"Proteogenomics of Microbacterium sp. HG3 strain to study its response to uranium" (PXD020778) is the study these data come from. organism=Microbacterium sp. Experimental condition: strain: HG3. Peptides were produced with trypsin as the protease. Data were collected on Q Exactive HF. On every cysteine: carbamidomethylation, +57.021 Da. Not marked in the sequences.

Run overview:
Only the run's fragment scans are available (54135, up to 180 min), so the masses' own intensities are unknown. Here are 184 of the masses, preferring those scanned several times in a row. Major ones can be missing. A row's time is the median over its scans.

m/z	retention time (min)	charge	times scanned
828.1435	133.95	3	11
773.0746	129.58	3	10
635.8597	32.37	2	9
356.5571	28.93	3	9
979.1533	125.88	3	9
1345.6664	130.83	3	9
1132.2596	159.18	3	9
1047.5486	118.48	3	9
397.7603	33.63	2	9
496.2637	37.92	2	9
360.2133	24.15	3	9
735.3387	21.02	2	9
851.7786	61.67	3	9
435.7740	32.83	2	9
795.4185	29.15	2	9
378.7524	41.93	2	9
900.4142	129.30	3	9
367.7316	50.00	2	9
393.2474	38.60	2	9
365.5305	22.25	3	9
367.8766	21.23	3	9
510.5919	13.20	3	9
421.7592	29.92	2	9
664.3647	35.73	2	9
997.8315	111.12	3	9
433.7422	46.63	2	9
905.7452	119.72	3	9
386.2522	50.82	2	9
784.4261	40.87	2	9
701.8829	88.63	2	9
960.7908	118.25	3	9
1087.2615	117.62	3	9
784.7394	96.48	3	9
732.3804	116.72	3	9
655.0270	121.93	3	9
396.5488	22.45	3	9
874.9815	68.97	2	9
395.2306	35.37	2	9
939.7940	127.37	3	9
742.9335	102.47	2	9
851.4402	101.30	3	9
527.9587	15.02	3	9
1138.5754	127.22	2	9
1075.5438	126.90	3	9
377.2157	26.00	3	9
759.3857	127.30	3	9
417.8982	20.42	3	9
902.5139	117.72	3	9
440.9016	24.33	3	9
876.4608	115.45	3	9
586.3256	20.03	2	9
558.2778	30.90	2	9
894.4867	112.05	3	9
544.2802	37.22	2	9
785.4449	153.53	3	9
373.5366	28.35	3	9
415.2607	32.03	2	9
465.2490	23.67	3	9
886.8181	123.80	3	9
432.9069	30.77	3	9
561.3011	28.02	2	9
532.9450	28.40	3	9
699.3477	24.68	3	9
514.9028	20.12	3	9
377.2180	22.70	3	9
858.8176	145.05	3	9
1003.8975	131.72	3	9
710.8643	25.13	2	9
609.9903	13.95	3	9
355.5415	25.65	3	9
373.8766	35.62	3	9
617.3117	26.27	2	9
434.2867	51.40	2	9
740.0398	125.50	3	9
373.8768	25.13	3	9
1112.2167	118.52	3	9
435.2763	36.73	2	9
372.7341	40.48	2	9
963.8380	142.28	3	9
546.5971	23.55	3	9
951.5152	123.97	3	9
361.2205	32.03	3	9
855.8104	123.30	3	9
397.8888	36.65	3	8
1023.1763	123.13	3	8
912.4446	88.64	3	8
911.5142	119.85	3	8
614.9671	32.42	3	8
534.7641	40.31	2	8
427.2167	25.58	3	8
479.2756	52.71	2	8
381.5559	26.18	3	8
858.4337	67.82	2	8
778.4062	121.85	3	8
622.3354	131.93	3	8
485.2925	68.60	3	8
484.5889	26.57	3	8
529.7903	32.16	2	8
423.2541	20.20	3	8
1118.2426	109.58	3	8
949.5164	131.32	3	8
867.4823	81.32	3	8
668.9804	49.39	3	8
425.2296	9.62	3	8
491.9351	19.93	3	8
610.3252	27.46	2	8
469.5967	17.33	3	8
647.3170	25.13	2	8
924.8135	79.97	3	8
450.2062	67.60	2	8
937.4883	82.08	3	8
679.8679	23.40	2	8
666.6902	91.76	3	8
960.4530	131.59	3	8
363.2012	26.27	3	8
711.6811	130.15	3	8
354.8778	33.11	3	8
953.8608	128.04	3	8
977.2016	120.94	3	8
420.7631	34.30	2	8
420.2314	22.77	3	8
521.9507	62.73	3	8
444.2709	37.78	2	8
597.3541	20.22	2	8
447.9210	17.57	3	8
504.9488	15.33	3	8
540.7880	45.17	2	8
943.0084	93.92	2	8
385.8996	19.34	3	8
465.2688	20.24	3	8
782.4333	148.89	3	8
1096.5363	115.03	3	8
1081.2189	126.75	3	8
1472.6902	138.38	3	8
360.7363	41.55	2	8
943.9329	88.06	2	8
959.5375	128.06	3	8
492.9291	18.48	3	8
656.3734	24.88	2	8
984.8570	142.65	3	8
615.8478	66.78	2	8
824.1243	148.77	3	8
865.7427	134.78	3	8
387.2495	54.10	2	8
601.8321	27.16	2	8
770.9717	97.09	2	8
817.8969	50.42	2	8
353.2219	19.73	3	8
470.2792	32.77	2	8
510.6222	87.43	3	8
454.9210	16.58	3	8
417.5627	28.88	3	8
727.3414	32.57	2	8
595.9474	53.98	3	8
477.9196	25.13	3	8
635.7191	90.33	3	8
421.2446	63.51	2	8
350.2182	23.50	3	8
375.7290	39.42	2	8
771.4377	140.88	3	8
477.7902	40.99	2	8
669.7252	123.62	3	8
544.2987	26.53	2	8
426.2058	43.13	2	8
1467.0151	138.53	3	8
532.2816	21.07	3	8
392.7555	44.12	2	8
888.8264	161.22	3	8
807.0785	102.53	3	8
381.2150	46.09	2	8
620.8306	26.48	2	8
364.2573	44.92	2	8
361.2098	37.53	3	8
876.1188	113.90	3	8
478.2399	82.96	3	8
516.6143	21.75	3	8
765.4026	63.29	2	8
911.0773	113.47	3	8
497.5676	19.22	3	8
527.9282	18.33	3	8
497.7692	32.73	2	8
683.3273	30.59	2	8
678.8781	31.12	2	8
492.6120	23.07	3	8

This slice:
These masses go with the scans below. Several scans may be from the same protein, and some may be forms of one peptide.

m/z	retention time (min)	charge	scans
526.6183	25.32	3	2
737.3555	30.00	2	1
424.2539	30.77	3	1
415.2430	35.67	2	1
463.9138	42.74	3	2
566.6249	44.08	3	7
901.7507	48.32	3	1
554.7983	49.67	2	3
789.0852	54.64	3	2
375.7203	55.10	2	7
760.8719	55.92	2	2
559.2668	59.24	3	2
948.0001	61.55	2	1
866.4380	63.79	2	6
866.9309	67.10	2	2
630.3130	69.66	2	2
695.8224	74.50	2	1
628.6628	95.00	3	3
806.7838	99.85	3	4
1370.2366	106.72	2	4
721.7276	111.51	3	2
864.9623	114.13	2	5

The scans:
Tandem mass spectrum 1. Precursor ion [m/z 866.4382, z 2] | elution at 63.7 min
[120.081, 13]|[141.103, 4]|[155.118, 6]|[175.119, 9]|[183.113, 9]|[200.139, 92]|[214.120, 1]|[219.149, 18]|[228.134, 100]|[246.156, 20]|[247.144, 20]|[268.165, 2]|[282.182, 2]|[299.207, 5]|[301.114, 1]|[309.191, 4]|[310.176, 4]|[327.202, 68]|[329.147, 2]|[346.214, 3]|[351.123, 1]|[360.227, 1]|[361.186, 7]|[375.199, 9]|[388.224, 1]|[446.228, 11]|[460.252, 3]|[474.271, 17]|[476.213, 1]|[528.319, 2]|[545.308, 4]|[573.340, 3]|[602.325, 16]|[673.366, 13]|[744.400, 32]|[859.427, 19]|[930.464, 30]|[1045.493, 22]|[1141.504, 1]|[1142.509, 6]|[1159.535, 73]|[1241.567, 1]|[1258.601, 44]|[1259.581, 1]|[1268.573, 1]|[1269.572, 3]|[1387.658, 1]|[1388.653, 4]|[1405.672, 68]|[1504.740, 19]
First choice: NIVFVNDADAAGVAEAR
Estimated confidence: almost certain, 99%
Source protein: ROK family protein (F6W70_09005, A0AAD3X4Z5, Microbacterium maritypicum)
Peaks accounted for: b2 at 228.134, a2 at 200.139, y12 at 1159.535, b3 at 327.202, y14 at 1405.672, y13 at 1258.601, y8 at 744.400, y10 at 930.464, y11 at 1045.493, int(VF) at 247.144, y2 at 246.156, y15 at 1504.740, y9 at 859.427, int(VF-CO) at 219.149, b4 at 474.271, y6 at 602.325, y7 at 673.366, imm F at 120.081, y1 at 175.119, y3 at 375.199, int(FVN) at 361.186, y12-NH3 at 1142.509, a3 at 299.207, b3-NH3 at 310.176, y14-NH3 at 1388.653, b3-H2O at 309.191, y5 at 545.308, int(VFVN) at 460.252, b5 at 573.340, int(VFV) at 346.214, int(VND) at 329.147, int(FVND) at 476.213, y13-NH3 at 1241.567, int(VN) at 214.120, y14-H2O at 1387.658, int(IVF) at 360.227, int(NDA) at 301.114

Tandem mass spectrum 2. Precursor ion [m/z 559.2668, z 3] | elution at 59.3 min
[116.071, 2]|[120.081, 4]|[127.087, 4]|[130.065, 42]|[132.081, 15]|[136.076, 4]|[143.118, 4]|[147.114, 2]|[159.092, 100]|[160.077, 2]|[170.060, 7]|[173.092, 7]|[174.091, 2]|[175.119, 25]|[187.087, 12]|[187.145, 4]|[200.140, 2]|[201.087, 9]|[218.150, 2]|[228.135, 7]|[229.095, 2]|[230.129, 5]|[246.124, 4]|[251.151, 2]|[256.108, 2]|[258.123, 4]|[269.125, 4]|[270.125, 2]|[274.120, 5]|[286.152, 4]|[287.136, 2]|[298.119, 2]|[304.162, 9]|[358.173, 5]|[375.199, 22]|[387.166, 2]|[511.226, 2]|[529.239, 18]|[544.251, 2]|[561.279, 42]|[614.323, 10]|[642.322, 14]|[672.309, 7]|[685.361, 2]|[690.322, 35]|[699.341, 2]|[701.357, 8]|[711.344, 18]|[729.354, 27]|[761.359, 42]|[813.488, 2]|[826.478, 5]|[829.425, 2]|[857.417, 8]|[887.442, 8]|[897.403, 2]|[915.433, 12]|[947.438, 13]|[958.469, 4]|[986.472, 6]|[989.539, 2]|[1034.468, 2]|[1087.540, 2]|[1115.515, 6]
First choice: ERENLSWAEWAER
Estimated confidence: almost certain, 99%
Source protein: ROK family protein (F6W70_09005, A0AAD3X4Z5, Microbacterium maritypicum)
Peaks accounted for: imm W at 159.092, y6 at 761.359, y4 at 561.279, y5 at 690.322, b6 at 729.354, y1 at 175.119, y3 at 375.199, b4 at 529.239, b6-H2O at 711.344, b5 at 642.322, y7 at 947.438, b7 at 915.433, a5 at 614.323, int(AE) at 201.087, y2 at 304.162, a7 at 887.442, a6 at 701.357, y5-H2O at 672.309, int(AE-CO) at 173.092, int(NL) at 228.135, b9 at 1115.515, b8 at 986.472, int(SW) at 274.120, y3-NH3 at 358.173, int(WA-CO) at 230.129, int(SW-CO) at 246.124, b2-NH3 at 269.125, b2 at 286.152, a8 at 958.469, int(WA) at 258.123, int(NL-CO) at 200.140, y8 at 1034.468, b4-H2O at 511.226, y4-NH3 at 544.251, int(WAE) at 387.166, int(SW-H2O) at 256.108, y2-NH3 at 287.136

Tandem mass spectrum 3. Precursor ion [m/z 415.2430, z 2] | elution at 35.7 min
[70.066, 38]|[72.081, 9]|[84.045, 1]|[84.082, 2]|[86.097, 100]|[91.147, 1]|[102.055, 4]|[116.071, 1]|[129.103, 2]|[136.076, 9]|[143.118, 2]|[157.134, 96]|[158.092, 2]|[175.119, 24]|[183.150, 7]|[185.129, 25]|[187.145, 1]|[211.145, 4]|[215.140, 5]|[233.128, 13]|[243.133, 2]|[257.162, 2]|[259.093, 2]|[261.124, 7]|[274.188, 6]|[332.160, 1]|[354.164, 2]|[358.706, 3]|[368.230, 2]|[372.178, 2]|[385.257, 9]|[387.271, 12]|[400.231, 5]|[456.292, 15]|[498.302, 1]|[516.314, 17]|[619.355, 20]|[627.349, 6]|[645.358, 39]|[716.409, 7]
First choice: ALEEIVR
Estimated confidence: highly likely, 85%
Other contenders: ALEELVR - less likely, 10%
Source protein: 50S ribosomal protein L1 (rplA, A0ACD4B4H9, Microbacterium maritypicum)
Peaks accounted for, taking the likeliest candidate: imm L/I at 86.097, a2 at 157.134, y5 at 645.358, b2 at 185.129, y1 at 175.119, y4 at 516.314, y3 at 387.271, imm V at 72.081, y2 at 274.188, y5-H2O at 627.349, int(LE-CO) at 215.140, imm E at 102.055, int(LE) at 243.133, int(EE) at 259.093, y1-NH3 at 158.092, int(LEE) at 372.178, y2-NH3 at 257.162, int(LEE-H2O) at 354.164, imm E-H2O at 84.045, y4-H2O at 498.302
Apparently also in the isolation window: IPYAPIR, 2+, precursor 415.25. Ions: b2 at 211.145, y3 at 385.257, y4 at 456.292, y5 at 619.355, y6 at 716.409

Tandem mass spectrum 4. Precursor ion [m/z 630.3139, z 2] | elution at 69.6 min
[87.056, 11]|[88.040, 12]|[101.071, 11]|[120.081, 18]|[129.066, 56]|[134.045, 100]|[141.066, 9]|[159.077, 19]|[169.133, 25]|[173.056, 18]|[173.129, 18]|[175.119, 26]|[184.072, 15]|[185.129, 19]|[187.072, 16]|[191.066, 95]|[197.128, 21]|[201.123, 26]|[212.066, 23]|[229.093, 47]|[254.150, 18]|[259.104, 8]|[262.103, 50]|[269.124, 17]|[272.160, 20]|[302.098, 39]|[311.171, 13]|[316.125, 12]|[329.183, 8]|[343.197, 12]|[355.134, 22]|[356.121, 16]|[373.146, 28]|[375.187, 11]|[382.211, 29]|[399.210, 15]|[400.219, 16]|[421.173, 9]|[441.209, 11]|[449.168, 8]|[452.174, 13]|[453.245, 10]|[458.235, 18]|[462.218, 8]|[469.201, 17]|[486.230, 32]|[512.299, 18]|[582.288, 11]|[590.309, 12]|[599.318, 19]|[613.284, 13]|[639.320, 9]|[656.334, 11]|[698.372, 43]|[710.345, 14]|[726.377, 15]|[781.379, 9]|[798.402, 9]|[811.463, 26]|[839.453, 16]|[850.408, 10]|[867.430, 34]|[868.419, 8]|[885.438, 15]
First choice: NNSGIIGAASLAGD
Estimated confidence: almost certain, 99%
Source protein: ROK family protein (F6W70_09005, A0AAD3X4Z5, Microbacterium maritypicum)
Peaks accounted for: y1 at 134.045, y2 at 191.066, int(GA) at 129.066, y3 at 262.103, b2 at 229.093, b10-H2O at 867.430, b5 at 486.230, b4 at 373.146, int(SL) at 201.123, b2-NH3 at 212.066, b4-H2O at 355.134, int(ASL) at 272.160, b6 at 599.318, int(LA) at 185.129, int(AS) at 159.077, a5 at 458.235, int(ASL-H2O) at 254.150, int(SL-CO) at 173.129, y2-H2O at 173.056, b5-NH3 at 469.201, b4-NH3 at 356.121, b10 at 885.438, b8-NH3 at 710.345, b3 at 316.125, imm D at 88.040, int(AASL) at 343.197, b6-NH3 at 582.288, y4 at 375.187, int(GA-CO) at 101.071, a1 at 87.056, b7 at 656.334, int(AS-H2O) at 141.066, b9-NH3 at 781.379, b9 at 798.402, b10-NH3 at 868.419, int(NSG) at 259.104, int(SLAG) at 329.183, y5 at 462.218
Apparently also in the isolation window: DADFLWISHR, 2+, precursor 630.31. Ions: y1 at 175.119, b2 at 187.072, b3 at 302.098, y3 at 399.210, b4 at 449.168, y5 at 698.372

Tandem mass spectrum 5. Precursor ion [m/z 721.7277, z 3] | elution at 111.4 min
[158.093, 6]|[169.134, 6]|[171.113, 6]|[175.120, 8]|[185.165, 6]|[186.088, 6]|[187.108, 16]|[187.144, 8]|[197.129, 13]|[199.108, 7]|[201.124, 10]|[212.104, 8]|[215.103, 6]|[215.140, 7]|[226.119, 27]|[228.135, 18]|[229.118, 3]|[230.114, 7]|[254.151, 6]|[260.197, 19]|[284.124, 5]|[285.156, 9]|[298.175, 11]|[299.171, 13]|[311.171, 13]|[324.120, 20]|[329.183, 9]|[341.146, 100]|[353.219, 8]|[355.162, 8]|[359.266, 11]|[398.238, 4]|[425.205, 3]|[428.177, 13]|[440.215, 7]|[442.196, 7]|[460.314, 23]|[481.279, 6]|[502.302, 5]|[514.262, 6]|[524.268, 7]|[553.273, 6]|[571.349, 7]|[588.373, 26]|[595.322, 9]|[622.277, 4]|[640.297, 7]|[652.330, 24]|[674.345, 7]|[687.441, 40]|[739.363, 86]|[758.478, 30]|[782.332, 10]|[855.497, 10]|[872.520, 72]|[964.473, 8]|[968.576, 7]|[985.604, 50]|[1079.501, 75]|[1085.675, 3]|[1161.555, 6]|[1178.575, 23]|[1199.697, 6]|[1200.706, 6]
First choice: VPTPEGASPQDVLNAVQTVLK
Estimated confidence: almost certain, 99%
Source protein: ROK family protein (F6W70_09005, A0AAD3X4Z5, Microbacterium maritypicum)
Peaks accounted for: int(PQD) at 341.146, b8 at 739.363, b11 at 1079.501, y8 at 872.520, y9 at 985.604, y6 at 687.441, y7 at 758.478, int(PQ) at 226.119, y5 at 588.373, b7 at 652.330, y4 at 460.314, b12 at 1178.575, y2 at 260.197, int(LN) at 228.135, int(DV-CO) at 187.108, int(SPQD) at 428.177, int(VQT-H2O) at 311.171, b2 at 197.129, int(LNA) at 299.171, y3 at 359.266, b3 at 298.175, y8-NH3 at 855.497, int(TV) at 201.124, int(VQT) at 329.183, int(NAV) at 285.156, b10 at 964.473, int(QT-H2O) at 212.104, int(PEGA) at 355.162, y9-NH3 at 968.576, b5 at 524.268, int(PT) at 199.108, y5-NH3 at 571.349, int(PEGAS) at 442.196, int(QT) at 230.114, int(PQDV) at 440.215, int(NA-CO) at 158.093, y11 13C at 1200.706, a2 at 169.134, int(DV) at 215.103, int(NA) at 186.088, int(AV) at 171.113, y11 at 1199.697, int(PEG) at 284.124, int(VLNA) at 398.238, int(PTPE) at 425.205

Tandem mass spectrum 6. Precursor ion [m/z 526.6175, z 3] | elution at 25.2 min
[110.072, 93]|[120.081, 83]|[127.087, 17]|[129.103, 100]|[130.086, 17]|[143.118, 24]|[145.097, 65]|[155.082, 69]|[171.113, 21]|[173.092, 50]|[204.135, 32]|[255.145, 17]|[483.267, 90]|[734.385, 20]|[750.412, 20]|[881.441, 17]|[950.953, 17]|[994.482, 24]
First choice: ATAALRPDEAVPNPR
Estimated confidence: about even, 60%
Peaks accounted for: y4 at 483.267, b2-H2O at 155.082, a2 at 145.097, b2 at 173.092, y9 at 994.482, int(AV-CO) at 143.118, int(AV) at 171.113, y2-NH3 at 255.145

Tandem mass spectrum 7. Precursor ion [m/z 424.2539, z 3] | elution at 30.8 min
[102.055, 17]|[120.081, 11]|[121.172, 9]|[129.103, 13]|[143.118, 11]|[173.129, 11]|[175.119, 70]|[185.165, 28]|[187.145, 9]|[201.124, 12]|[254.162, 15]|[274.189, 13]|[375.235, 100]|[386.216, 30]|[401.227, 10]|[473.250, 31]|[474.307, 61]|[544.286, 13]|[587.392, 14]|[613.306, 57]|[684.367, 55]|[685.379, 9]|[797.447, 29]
First choice: VLRDAELVTVR
Estimated confidence: almost certain, 99%
Source protein: HTH arsR-type domain-containing protein (MLI01_20810, A0A4Y4B6D7, Microbacterium maritypicum)
Peaks accounted for: y3 at 375.235, y1 at 175.119, y4 at 474.307, b6 at 684.367, b7 at 797.447, a2 at 185.165, imm E at 102.055, y5 at 587.392, y2 at 274.189, int(VT) at 201.124, int(VT-CO) at 173.129

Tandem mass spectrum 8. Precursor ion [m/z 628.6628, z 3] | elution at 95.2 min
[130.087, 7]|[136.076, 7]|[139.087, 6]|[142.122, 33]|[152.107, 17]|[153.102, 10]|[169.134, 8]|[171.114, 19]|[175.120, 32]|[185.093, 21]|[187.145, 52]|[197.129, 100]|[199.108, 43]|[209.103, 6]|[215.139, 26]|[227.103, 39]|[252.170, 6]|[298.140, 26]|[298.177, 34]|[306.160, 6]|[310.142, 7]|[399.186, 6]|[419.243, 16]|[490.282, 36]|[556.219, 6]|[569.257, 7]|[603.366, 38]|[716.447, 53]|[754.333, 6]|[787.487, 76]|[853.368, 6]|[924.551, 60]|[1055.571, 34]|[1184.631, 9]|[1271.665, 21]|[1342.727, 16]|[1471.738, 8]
First choice: LTTPEASEMHALLALMR
Estimated confidence: almost certain, 99%
Source protein: UDP-N-acetylmuramoyl-L-alanyl-D-glutamate--2, 6-diaminopimelate ligase (NMQ05_10660, A0ACD4B1X1, Microbacterium maritypicum)
Peaks accounted for: b2-H2O at 197.129, y7 at 787.487, y8 at 924.551, y6 at 716.447, a2 at 187.145, int(TP) at 199.108, int(PE) at 227.103, y5 at 603.366, y4 at 490.282, b3-H2O at 298.177, y1 at 175.120, b2 at 215.139, int(PEA) at 298.140, y11 at 1271.665, int(TP-CO) at 171.114, y3 at 419.243, y10 at 1184.631, y13 at 1471.738, int(HA) at 209.103, y2 at 306.160, int(TPEA) at 399.186

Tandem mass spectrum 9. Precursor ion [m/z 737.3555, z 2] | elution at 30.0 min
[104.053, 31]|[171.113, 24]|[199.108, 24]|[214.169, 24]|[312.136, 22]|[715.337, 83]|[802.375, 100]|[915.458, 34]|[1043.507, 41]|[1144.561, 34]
First choice: TPMTQLSPADQER
Estimated confidence: almost certain, 99%
Peaks accounted for: y7 at 802.375, y6 at 715.337, y9 at 1043.507, y8 at 915.458, y10 at 1144.561, imm M at 104.053, b2 at 199.108, a2 at 171.113, b3-H2O at 312.136

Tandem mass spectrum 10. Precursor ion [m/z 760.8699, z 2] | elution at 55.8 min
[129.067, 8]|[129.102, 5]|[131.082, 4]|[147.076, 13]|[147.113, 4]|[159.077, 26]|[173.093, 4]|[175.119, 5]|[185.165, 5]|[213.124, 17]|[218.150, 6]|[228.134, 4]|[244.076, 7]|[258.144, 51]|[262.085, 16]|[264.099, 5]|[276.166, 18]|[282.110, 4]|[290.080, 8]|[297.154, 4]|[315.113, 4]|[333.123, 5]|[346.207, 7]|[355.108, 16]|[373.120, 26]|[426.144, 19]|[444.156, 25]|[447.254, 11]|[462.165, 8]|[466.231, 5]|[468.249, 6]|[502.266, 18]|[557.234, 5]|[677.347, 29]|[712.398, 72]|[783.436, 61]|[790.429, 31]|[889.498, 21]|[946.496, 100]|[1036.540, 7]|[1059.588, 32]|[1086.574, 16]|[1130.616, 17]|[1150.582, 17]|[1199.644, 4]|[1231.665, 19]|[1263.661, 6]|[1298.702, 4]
First choice: ECTALYAPLPETR
Estimated confidence: highly likely, 90%
Source protein: Siderophore-interacting protein (PWF71_01620, A0AAJ5VBW0, Microbacterium maritypicum)
Peaks accounted for: y8 at 946.496, y6 at 712.398, y7 at 783.436, y9 at 1059.588, b3-H2O at 373.120, b4-H2O at 444.156, y11 at 1231.665, y2 at 276.166, y4 at 502.266, y10 at 1130.616, a2 at 262.085, b4 at 462.165, b2 at 290.080, y1 at 175.119, int(CTA) at 333.123, b5-H2O at 557.234, int(TA) at 173.093, int(CTA-H2O) at 315.113

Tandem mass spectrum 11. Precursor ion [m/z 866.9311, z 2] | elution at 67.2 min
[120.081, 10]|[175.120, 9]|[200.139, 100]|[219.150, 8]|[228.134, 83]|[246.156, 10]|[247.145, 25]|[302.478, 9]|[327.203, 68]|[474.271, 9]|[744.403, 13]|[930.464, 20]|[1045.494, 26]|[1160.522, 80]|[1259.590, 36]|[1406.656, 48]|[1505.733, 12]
Compared with scan 1, this peptide measures about 0.99 Da heavier. The peaks in common include scan 1's b2, b3, b4, y1, y2, y8, y10 and y11. Moved by the same mass: that scan's y12 to 1160.522, y13 to 1259.590, y14 to 1406.656, y15 to 1505.733.
First choice: NIVFVN[Deamidated]DADAAGVAEAR
Estimated confidence: almost certain, 99%
Source protein: ROK family protein (F6W70_09005, A0AAD3X4Z5, Microbacterium maritypicum)
Peaks accounted for: a2 at 200.139, b2 at 228.134, y12 at 1160.522, b3 at 327.203, y14 at 1406.656, y13 at 1259.590, y11 at 1045.494, int(VF) at 247.145, y10 at 930.464, y8 at 744.403, y15 at 1505.733, imm F at 120.081, y2 at 246.156, y1 at 175.120, b4 at 474.271, int(VF-CO) at 219.150

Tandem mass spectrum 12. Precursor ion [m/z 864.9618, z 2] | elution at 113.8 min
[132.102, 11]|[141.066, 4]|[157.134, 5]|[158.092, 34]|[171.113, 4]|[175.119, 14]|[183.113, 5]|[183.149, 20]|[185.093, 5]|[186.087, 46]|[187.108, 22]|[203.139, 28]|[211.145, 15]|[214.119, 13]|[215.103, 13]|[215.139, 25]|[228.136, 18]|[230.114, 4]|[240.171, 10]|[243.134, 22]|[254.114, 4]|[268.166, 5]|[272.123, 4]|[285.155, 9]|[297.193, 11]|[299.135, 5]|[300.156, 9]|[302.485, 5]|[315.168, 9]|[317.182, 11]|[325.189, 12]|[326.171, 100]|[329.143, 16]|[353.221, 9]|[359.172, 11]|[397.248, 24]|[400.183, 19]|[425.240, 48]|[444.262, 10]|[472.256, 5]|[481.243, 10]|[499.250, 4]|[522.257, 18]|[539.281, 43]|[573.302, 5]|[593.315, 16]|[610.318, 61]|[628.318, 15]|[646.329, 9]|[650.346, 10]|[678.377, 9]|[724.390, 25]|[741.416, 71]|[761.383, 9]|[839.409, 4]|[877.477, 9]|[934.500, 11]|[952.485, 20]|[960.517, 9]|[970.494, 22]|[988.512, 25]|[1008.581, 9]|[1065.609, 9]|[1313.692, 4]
First choice: GAVSTTFGPGIPLDVNAI
Estimated confidence: almost certain, 99%
Source protein: a variant or close relative of 50S ribosomal protein L1 (rplA, A0ACD4B4H9, Microbacterium maritypicum)
Peaks accounted for: int(PLD) at 326.171, y7 at 741.416, int(PLDVNA) at 610.318, int(PLDV) at 425.240, int(PLDVN) at 539.281, y2 at 203.139, y7-NH3 at 724.390, b11 at 988.512, b11-H2O at 970.494, int(DVNA) at 400.183, b3 at 228.136, int(GPGI) at 325.189, y3 at 317.182, int(FGPG) at 359.172, y1 at 132.102, a11 at 960.517, y10 at 1008.581, b4 at 315.168, int(VNA) at 285.155, y11 at 1065.609, y3-NH3 at 300.156, b7-H2O at 646.329, int(PGI) at 268.166, b6-H2O at 499.250, b14 at 1313.692

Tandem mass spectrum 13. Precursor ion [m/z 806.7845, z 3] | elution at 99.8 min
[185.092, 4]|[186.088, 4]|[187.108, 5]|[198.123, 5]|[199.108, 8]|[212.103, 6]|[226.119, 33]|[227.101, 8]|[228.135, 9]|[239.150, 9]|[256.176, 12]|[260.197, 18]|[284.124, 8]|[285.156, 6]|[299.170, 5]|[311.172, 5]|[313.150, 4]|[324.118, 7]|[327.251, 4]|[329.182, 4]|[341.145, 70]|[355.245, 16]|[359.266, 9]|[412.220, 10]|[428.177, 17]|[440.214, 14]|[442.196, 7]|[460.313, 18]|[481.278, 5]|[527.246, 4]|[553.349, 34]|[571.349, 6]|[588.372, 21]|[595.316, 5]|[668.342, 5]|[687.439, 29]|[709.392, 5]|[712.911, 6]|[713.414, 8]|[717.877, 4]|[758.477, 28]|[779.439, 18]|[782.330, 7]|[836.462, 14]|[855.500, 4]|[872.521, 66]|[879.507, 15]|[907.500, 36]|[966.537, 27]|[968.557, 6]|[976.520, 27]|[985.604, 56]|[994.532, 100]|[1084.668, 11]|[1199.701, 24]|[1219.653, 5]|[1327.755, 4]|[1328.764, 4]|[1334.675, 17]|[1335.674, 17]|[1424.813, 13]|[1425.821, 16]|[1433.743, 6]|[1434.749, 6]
Relative to scan 5, this peptide measures about 255.17 Da heavier. Recurring here: that scan's y3, y4, y5, y6, y7, y8, y9 and y11. Moved by the same mass: scan 5's b3 to 553.349 (b5 here), b5 to 779.439 (b7 here), b7 to 907.500 (b9 here), b8 to 994.532 (b10 here), b10 to 1219.653 (b12 here).
First choice: VRVPTPEGASPQDVLNAVQTVLK
Estimated confidence: almost certain, 99%
Source protein: ROK family protein (F6W70_09005, A0AAD3X4Z5, Microbacterium maritypicum)
Peaks accounted for: b10 at 994.532, int(PQD) at 341.145, y8 at 872.521, y9 at 985.604, b9 at 907.500, b5 at 553.349, int(PQ) at 226.119, y6 at 687.439, y7 at 758.477, a10 at 966.537, b10-H2O at 976.520, y11 at 1199.701, y5 at 588.372, y4 at 460.313, y2 at 260.197, b7 at 779.439, int(SPQD) at 428.177, b13 13C at 1335.674, b13 at 1334.675, b3 at 355.245, y13 13C at 1425.821, a9 at 879.507, b8 at 836.462, int(PQDV) at 440.214, y13 at 1424.813, b2 at 256.176, y10 at 1084.668, int(LN) at 228.135, y3 at 359.266, b2-NH3 at 239.150, int(PT) at 199.108, int(PE) at 227.101, int(PEG) at 284.124, y13++ 13C at 713.414, int(PEGAS) at 442.196, b14 13C at 1434.749, int(NAV) at 285.156, y13++ at 712.911, b14 at 1433.743, y5-NH3 at 571.349, int(PQ-CO) at 198.123, int(VQT-H2O) at 311.172, int(LNA) at 299.170, b12 at 1219.653, int(SPQ) at 313.150, int(VQT) at 329.182, y8-NH3 at 855.500, y12 13C at 1328.764, int(NA) at 186.088, y12 at 1327.755, int(SP) at 185.092, a3 at 327.251

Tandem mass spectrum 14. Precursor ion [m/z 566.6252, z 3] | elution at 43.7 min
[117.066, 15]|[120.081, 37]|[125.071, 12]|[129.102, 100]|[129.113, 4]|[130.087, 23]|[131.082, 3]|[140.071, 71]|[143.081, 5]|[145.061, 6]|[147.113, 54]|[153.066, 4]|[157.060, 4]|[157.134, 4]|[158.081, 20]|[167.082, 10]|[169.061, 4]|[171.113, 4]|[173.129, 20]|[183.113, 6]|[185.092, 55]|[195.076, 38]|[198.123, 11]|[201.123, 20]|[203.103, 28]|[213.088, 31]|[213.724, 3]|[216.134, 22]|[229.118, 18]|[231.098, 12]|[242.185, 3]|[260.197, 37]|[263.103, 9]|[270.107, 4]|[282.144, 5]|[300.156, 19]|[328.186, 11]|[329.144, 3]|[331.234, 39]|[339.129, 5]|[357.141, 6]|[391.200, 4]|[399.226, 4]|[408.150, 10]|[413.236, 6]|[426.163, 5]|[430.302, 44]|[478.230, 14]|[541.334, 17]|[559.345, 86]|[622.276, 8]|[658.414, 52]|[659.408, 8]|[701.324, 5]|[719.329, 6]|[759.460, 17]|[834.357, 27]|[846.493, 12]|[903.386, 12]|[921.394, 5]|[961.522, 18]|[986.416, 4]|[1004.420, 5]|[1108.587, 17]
First choice: ETGSSKFDSTVEVALK
Estimated confidence: almost certain, 99%
Source protein: 50S ribosomal protein L1 (rplA, A0ACD4B4H9, Microbacterium maritypicum)
Peaks accounted for: y1-H2O at 129.102, y5 at 559.345, y1 at 147.113, y6 at 658.414, y4 at 430.302, y3 at 331.234, y2 at 260.197, imm F at 120.081, b2-H2O at 213.088, a2 at 203.103, b8-H2O at 834.357, y1-NH3 at 130.087, int(SK) at 216.134, int(TV-CO) at 173.129, int(TV) at 201.123, int(EVA) at 300.156, int(VE) at 229.118, y9 at 961.522, y5-H2O at 541.334, y7 at 759.460, y10 at 1108.587, int(GS-CO) at 117.066, int(SKFD) at 478.230, y8 at 846.493, b2 at 231.098, int(VEV) at 328.186, int(SK-H2O) at 198.123, int(FD) at 263.103, int(GS) at 145.061, int(EVAL) at 413.236, int(TV-H2O) at 183.113, b4-H2O at 357.141, int(EVA-H2O) at 282.144, b9-H2O at 921.394, int(VA) at 171.113, int(VEVA) at 399.226, int(KFD) at 391.200, b3-H2O at 270.107, y2-H2O at 242.185

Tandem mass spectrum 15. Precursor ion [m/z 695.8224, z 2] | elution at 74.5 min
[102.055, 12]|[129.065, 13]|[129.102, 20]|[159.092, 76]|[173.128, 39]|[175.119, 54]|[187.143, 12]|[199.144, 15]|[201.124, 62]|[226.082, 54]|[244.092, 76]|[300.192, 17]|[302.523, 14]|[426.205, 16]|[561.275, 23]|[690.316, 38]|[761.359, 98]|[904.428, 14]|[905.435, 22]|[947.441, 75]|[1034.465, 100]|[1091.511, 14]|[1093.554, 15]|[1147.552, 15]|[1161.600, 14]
Against scan 2, this peptide measures about 285.15 Da lighter. Shared peaks include that scan's y1, y4, y5, y6, y7 and y8. Moved by the same mass: that scan's b4 to 244.092 (b2 here).
First choice: ENLSWAEWAER
Estimated confidence: almost certain, 99%
Source protein: ROK family protein (F6W70_09005, A0AAD3X4Z5, Microbacterium maritypicum)
Peaks accounted for: y8 at 1034.465, y6 at 761.359, imm W at 159.092, b2 at 244.092, y7 at 947.441, int(LS) at 201.124, y1 at 175.119, b2-H2O at 226.082, int(LS-CO) at 173.128, y5 at 690.316, y4 at 561.275, b4-H2O at 426.205, y9 at 1147.552, a1 at 102.055

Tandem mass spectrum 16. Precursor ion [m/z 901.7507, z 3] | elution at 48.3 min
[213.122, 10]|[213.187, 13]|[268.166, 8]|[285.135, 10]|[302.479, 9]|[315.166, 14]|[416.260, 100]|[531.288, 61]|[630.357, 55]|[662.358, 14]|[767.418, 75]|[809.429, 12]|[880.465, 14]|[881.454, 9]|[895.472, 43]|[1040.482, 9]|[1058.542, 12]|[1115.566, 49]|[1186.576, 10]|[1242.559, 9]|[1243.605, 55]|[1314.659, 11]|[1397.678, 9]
First choice: SAVGPIHFACSDM[Oxidation]AGAGYQHVDGAIR
Estimated confidence: almost certain, 99%
Peaks accounted for: y4 at 416.260, y7 at 767.418, y5 at 531.288, y6 at 630.357, y12 at 1243.605, y10 at 1115.566, y8 at 895.472, b7 at 662.358, b9 at 880.465, b4 at 315.166, y9 at 1058.542, b8 at 809.429, y13 at 1314.659, int(HF) at 285.135, y11 at 1186.576, b10 at 1040.482, b12 at 1242.559, int(GPI) at 268.166

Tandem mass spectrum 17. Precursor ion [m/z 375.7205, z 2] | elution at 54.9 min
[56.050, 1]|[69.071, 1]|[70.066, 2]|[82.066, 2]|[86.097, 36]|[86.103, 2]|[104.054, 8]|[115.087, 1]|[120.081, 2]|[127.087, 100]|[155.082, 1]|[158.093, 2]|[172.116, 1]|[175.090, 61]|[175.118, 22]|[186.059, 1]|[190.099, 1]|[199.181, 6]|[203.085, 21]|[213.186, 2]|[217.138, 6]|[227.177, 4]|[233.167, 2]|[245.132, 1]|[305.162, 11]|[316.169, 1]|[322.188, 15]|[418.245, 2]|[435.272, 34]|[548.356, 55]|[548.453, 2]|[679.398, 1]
First choice: no confident match

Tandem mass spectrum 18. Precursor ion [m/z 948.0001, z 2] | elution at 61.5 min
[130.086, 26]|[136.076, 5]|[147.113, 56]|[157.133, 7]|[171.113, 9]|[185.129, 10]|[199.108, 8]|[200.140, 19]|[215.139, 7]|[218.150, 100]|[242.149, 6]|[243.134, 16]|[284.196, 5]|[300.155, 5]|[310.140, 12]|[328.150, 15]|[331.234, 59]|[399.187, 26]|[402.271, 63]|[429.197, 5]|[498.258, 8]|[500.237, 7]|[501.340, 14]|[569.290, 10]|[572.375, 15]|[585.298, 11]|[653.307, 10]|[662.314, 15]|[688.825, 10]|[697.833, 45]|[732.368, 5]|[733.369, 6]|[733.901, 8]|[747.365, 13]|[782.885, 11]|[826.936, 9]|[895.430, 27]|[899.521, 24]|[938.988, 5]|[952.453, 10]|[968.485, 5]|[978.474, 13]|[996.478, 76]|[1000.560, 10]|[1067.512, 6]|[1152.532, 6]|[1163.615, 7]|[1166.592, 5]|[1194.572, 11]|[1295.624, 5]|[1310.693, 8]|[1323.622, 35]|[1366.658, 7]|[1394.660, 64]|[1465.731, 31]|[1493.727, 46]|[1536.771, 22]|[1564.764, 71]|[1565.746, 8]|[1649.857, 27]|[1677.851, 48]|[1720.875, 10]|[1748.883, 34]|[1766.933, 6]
First choice: IEADRFYTPTEAVALAK
Estimated confidence: almost certain, 99%
Source protein: 50S ribosomal protein L1 (rplA, A0ACD4B4H9, Microbacterium maritypicum)
Peaks accounted for: y2 at 218.150, b8 at 996.478, b14 at 1564.764, b12 at 1394.660, y4 at 402.271, y3 at 331.234, y1 at 147.113, b15 at 1677.851, b13 at 1493.727, b12++ at 697.833, b11 at 1323.622, b16 at 1748.883, a13 at 1465.731, b7 at 895.430, a15 at 1649.857, int(PTEA) at 399.187, y1-NH3 at 130.086, y9 at 899.521, a14 at 1536.771, y2-H2O at 200.140, b2 at 243.134, y6 at 572.375, b11++ at 662.314, int(PTE) at 328.150, y5 at 501.340, b13++ at 747.365, b8-H2O at 978.474, int(PTE-H2O) at 310.140, b14++ at 782.885, b5 at 585.298, b10 at 1194.572, int(PTEAVA) at 569.290, int(AL) at 185.129, y10 at 1000.560, b12-H2O++ at 688.825, b11-H2O++ at 653.307, int(AV) at 171.113, y15++ at 826.936, y12 at 1310.693, int(PTEAV) at 498.258, y13++ at 733.901, int(TP) at 199.108, a12 at 1366.658, a2 at 215.139, int(AL-CO) at 157.133, int(AVA) at 242.149, int(VAL) at 284.196, int(TPT) at 300.155, a11 at 1295.624, precursor-H2O++ at 938.988, b4 at 429.197, b6 at 732.368, imm Y at 136.076, a8 at 968.485

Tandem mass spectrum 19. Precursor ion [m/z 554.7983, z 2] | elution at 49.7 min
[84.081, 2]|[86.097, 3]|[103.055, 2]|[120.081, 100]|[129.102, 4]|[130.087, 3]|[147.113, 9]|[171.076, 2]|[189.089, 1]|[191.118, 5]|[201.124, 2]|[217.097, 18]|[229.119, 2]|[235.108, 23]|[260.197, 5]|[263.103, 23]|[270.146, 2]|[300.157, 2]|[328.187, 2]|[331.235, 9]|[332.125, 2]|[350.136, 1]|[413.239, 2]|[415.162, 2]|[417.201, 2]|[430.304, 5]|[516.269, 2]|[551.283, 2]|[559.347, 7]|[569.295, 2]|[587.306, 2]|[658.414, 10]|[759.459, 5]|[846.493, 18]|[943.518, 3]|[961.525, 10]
Against scan 14, the neutral mass is about 589.27 Da lighter. Recurring here: scan 14's y2, y3, y4, y5, y6, y7, y8 and y9.
First choice: FDSTVEVALK
Estimated confidence: almost certain, 99%
Source protein: 50S ribosomal protein L1 (rplA, A0ACD4B4H9, Microbacterium maritypicum)
Peaks accounted for: imm F at 120.081, a2 at 235.108, b2 at 263.103, y8 at 846.493, y6 at 658.414, y9 at 961.525, y3 at 331.235, y1 at 147.113, y5 at 559.347, y4 at 430.304, y2 at 260.197, y7 at 759.459, y1-H2O at 129.102, y1-NH3 at 130.087, imm L/I at 86.097, y9-H2O at 943.518, b3-H2O at 332.125, int(VE) at 229.119, int(STVE) at 417.201, int(EVA) at 300.157, imm K-NH3 at 84.081, int(ST-H2O) at 171.076, int(TV) at 201.124, int(EVAL) at 413.239, int(VEV) at 328.187, b3 at 350.136, int(ST) at 189.089

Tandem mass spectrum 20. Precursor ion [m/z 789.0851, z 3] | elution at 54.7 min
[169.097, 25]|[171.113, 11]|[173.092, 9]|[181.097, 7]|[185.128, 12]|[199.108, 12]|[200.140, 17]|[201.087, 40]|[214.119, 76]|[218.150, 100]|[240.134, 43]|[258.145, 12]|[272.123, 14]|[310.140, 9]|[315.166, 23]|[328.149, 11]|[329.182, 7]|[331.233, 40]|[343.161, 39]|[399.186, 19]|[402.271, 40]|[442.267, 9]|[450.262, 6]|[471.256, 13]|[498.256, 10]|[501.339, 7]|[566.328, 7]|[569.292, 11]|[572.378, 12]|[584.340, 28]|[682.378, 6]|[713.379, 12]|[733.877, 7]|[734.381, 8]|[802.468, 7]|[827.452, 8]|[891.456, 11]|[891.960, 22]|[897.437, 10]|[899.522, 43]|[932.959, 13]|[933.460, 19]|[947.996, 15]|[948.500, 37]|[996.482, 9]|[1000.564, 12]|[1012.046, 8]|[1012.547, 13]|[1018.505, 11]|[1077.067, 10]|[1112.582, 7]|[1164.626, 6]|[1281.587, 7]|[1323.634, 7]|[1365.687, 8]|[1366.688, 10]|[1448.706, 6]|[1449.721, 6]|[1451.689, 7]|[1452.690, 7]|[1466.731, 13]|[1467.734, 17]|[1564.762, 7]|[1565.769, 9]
Compared with scan 18, the neutral mass is about 470.25 Da heavier. The peaks in common include scan 18's y2, y3, y4, y5, y6, y9 and y10. Shifted by that mass, divided by the ion's charge: that scan's b2 to 713.379 (b7 here), b7 to 1365.687 (b12 here), b8 to 1466.731 (b13 here), b11++ to 897.437 (b16++ here), b12++ to 932.959 (b17++ here).
First choice: AAAEKIEADRFYTPTEAVALAK
Estimated confidence: almost certain, 99%
Source protein: 50S ribosomal protein L1 (rplA, A0ACD4B4H9, Microbacterium maritypicum)
Peaks accounted for: y2 at 218.150, b3 at 214.119, int(EK-H2O) at 240.134, y9 at 899.522, int(AE) at 201.087, y4 at 402.271, y3 at 331.233, b4 at 343.161, b6 at 584.340, a4 at 315.166, y16++ 13C at 891.960, b17++ 13C at 933.460, int(PTEA) at 399.186, b13 13C at 1467.734, y2-H2O at 200.140, y17++ at 947.996, int(AAE) at 272.123, b13 at 1466.731, y18++ 13C at 1012.547, b5 at 471.256, b17++ at 932.959, b7 at 713.379, int(EK) at 258.145, int(TP) at 199.108, y10 at 1000.564, int(AL) at 185.128, y6 at 572.378, int(PTE) at 328.149, y16++ at 891.456, int(PTEAVA) at 569.292, int(AV) at 171.113, int(PTEAV) at 498.256, b16++ at 897.437, b12 13C at 1366.688, int(AE-CO) at 173.092, int(AEKI) at 442.267, int(PTE-H2O) at 310.140, y18++ at 1012.046, b12 at 1365.687, int(AEK) at 329.182, y5 at 501.339, int(TP-H2O) at 181.097, b6-H2O at 566.328, y8 at 802.468, b13-H2O 13C at 1449.721, y9++ at 450.262, b13-H2O at 1448.706

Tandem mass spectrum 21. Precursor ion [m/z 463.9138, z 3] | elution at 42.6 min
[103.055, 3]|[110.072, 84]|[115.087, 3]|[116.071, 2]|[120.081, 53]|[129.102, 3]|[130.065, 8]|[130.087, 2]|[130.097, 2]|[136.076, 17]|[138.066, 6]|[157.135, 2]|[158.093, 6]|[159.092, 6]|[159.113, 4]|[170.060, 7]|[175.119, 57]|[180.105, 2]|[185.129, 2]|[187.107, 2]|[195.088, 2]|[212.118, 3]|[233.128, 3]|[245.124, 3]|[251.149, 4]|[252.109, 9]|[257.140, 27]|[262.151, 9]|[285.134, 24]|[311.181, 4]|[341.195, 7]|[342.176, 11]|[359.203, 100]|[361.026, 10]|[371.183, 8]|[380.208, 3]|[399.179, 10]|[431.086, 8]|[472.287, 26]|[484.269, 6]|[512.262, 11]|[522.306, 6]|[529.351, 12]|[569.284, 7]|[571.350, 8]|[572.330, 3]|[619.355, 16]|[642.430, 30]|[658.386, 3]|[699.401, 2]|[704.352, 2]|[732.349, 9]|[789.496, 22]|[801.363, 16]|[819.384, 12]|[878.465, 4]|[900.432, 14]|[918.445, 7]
First choice: FGGHIGYSVIPSR
Estimated confidence: almost certain, 99%
Peaks accounted for: y3 at 359.203, imm H at 110.072, y1 at 175.119, imm F at 120.081, y4 at 472.287, imm Y at 136.076, b8-H2O at 801.363, b9-H2O at 900.432, b8 at 819.384, b5 at 512.262, y3-NH3 at 342.176, b4 at 399.179, y2 at 262.151, b7 at 732.349, int(GGH) at 252.109, y5 at 571.350, a4 at 371.183, b6 at 569.284, y3-H2O at 341.195, b9 at 918.445, y1-NH3 at 158.093, a5 at 484.269, y8 at 878.465, int(SV-CO) at 159.113, int(HI) at 251.149, y6 at 658.386, y2-NH3 at 245.124, y3++ at 180.105, int(SV) at 187.107, a7 at 704.352, int(GH) at 195.088

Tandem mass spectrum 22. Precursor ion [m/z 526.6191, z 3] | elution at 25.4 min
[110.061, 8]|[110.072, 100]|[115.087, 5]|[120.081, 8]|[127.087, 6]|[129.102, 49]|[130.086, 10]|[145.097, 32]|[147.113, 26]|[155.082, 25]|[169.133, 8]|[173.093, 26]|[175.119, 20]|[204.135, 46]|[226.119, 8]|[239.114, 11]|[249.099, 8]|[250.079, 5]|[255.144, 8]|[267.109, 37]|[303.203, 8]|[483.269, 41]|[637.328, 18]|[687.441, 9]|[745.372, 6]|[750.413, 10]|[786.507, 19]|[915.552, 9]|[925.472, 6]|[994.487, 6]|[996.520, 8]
First choice: ATAALRPDEAVPNPR
Estimated confidence: highly likely, 90%
Peaks accounted for: y4 at 483.269, a2 at 145.097, b2 at 173.093, b2-H2O at 155.082, y1 at 175.119, b3-H2O at 226.119, y2-NH3 at 255.144, b10 at 996.520, b9 at 925.472, y9 at 994.487
Apparently also in the isolation window: HEVTIGLVGK, 2+, precursor 526.81. Ions: y1 at 147.113, y2 at 204.135, b2 at 267.109, y3 at 303.203, b6 at 637.328, y7 at 687.441, b7 at 750.413, y8 at 786.507, y9 at 915.552

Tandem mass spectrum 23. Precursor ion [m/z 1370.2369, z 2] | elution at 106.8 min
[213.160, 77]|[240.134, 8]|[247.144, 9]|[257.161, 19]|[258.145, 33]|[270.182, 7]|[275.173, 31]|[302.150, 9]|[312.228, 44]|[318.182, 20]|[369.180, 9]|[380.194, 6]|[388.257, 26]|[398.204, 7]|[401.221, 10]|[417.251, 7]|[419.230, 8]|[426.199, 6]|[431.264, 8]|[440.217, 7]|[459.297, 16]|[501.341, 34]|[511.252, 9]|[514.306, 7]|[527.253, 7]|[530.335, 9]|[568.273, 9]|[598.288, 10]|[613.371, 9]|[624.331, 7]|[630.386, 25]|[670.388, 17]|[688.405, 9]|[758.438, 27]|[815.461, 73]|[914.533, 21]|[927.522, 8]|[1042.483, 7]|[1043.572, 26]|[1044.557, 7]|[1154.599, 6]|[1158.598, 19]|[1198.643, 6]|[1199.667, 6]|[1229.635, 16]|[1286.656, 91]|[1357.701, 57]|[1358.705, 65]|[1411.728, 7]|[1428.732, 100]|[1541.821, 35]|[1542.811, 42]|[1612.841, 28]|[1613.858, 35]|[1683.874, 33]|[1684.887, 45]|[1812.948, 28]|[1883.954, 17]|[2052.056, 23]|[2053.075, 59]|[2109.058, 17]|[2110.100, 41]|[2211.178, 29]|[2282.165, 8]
First choice: VIVFATGPAAEAAIAAGADEVGGAELIQK
Estimated confidence: almost certain, 99%
Source protein: 50S ribosomal protein L1 (rplA, A0ACD4B4H9, Microbacterium maritypicum)
Peaks accounted for: y15 at 1428.732, y13 at 1286.656, b2 at 213.160, y8 at 815.461, y14 13C at 1358.705, y14 at 1357.701, y18 13C at 1684.887, b3 at 312.228, y16 13C at 1542.811, b24 at 2110.100, y16 at 1541.821, y4 at 501.341, y18 at 1683.874, y2-NH3 at 258.145, y2 at 275.173, y17 at 1612.841, y19 at 1812.948, y7 at 758.438, y3 at 388.257, y10 at 1043.572, y5 at 630.386, y22 at 2052.056, y9 at 914.533, int(VFA) at 318.182, y11 at 1158.598, y2-H2O at 257.161, y23 at 2109.058, y20 at 1883.954, b7-H2O at 670.388, b4 at 459.297, y12 at 1229.635, int(PAAE) at 369.180, b6-H2O at 613.371, int(PAAEAA) at 511.252, b5 at 530.335, b7 at 688.405, int(VF) at 247.144, b10 at 927.522, int(VFAT) at 419.230, int(IVFA) at 431.264, int(PAA) at 240.134, int(PAAEA) at 440.217, y15-NH3 at 1411.728, b13 at 1198.643

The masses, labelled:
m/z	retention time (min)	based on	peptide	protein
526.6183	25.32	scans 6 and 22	ATAALRPDEAVPNPR	-
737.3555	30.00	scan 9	TPMTQLSPADQER	-
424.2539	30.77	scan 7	VLRDAELVTVR	HTH arsR-type domain-containing protein (A0A4Y4B6D7)
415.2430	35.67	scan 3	ALEEIVR	rplA
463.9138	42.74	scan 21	FGGHIGYSVIPSR	-
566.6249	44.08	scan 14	ETGSSKFDSTVEVALK	rplA
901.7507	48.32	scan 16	SAVGPIHFACSDM[Oxidation]AGAGYQHVDGAIR	-
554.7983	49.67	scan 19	FDSTVEVALK	rplA
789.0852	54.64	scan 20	AAAEKIEADRFYTPTEAVALAK	rplA
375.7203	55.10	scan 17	not assigned	-
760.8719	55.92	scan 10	ECTALYAPLPETR	Siderophore-interacting protein (A0AAJ5VBW0)
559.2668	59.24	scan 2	ERENLSWAEWAER	ROK family protein (A0AAD3X4Z5)
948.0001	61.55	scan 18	IEADRFYTPTEAVALAK	rplA
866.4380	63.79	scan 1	NIVFVNDADAAGVAEAR	ROK family protein (A0AAD3X4Z5)
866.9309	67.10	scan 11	NIVFVN[Deamidated]DADAAGVAEAR	ROK family protein (A0AAD3X4Z5)
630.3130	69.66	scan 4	NNSGIIGAASLAGD	ROK family protein (A0AAD3X4Z5)
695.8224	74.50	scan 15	ENLSWAEWAER	ROK family protein (A0AAD3X4Z5)
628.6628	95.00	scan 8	LTTPEASEMHALLALMR	UDP-N-acetylmuramoyl-L-alanyl-D-glutamate--2, 6-diaminopimelate ligase (A0ACD4B1X1)
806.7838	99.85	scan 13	VRVPTPEGASPQDVLNAVQTVLK	ROK family protein (A0AAD3X4Z5)
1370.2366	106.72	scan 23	VIVFATGPAAEAAIAAGADEVGGAELIQK	rplA
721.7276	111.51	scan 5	VPTPEGASPQDVLNAVQTVLK	ROK family protein (A0AAD3X4Z5)
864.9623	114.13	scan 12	GAVSTTFGPGIPLDVNAI	a variant or close relative of rplA

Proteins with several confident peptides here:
- Scans 1, 2, 4, 5, 11, 13 and 15: 6 peptides of ROK family protein (F6W70_09005, A0AAD3X4Z5, Microbacterium maritypicum). These scans cover residues 31-53, 103-119, 176-188 and 235-248 of its 248 residues.
- Scans 3, 12, 14, 18, 19, 20 and 23: 7 peptides of 50S ribosomal protein L1 (rplA, A0ACD4B4H9, Microbacterium maritypicum) or of its close relatives.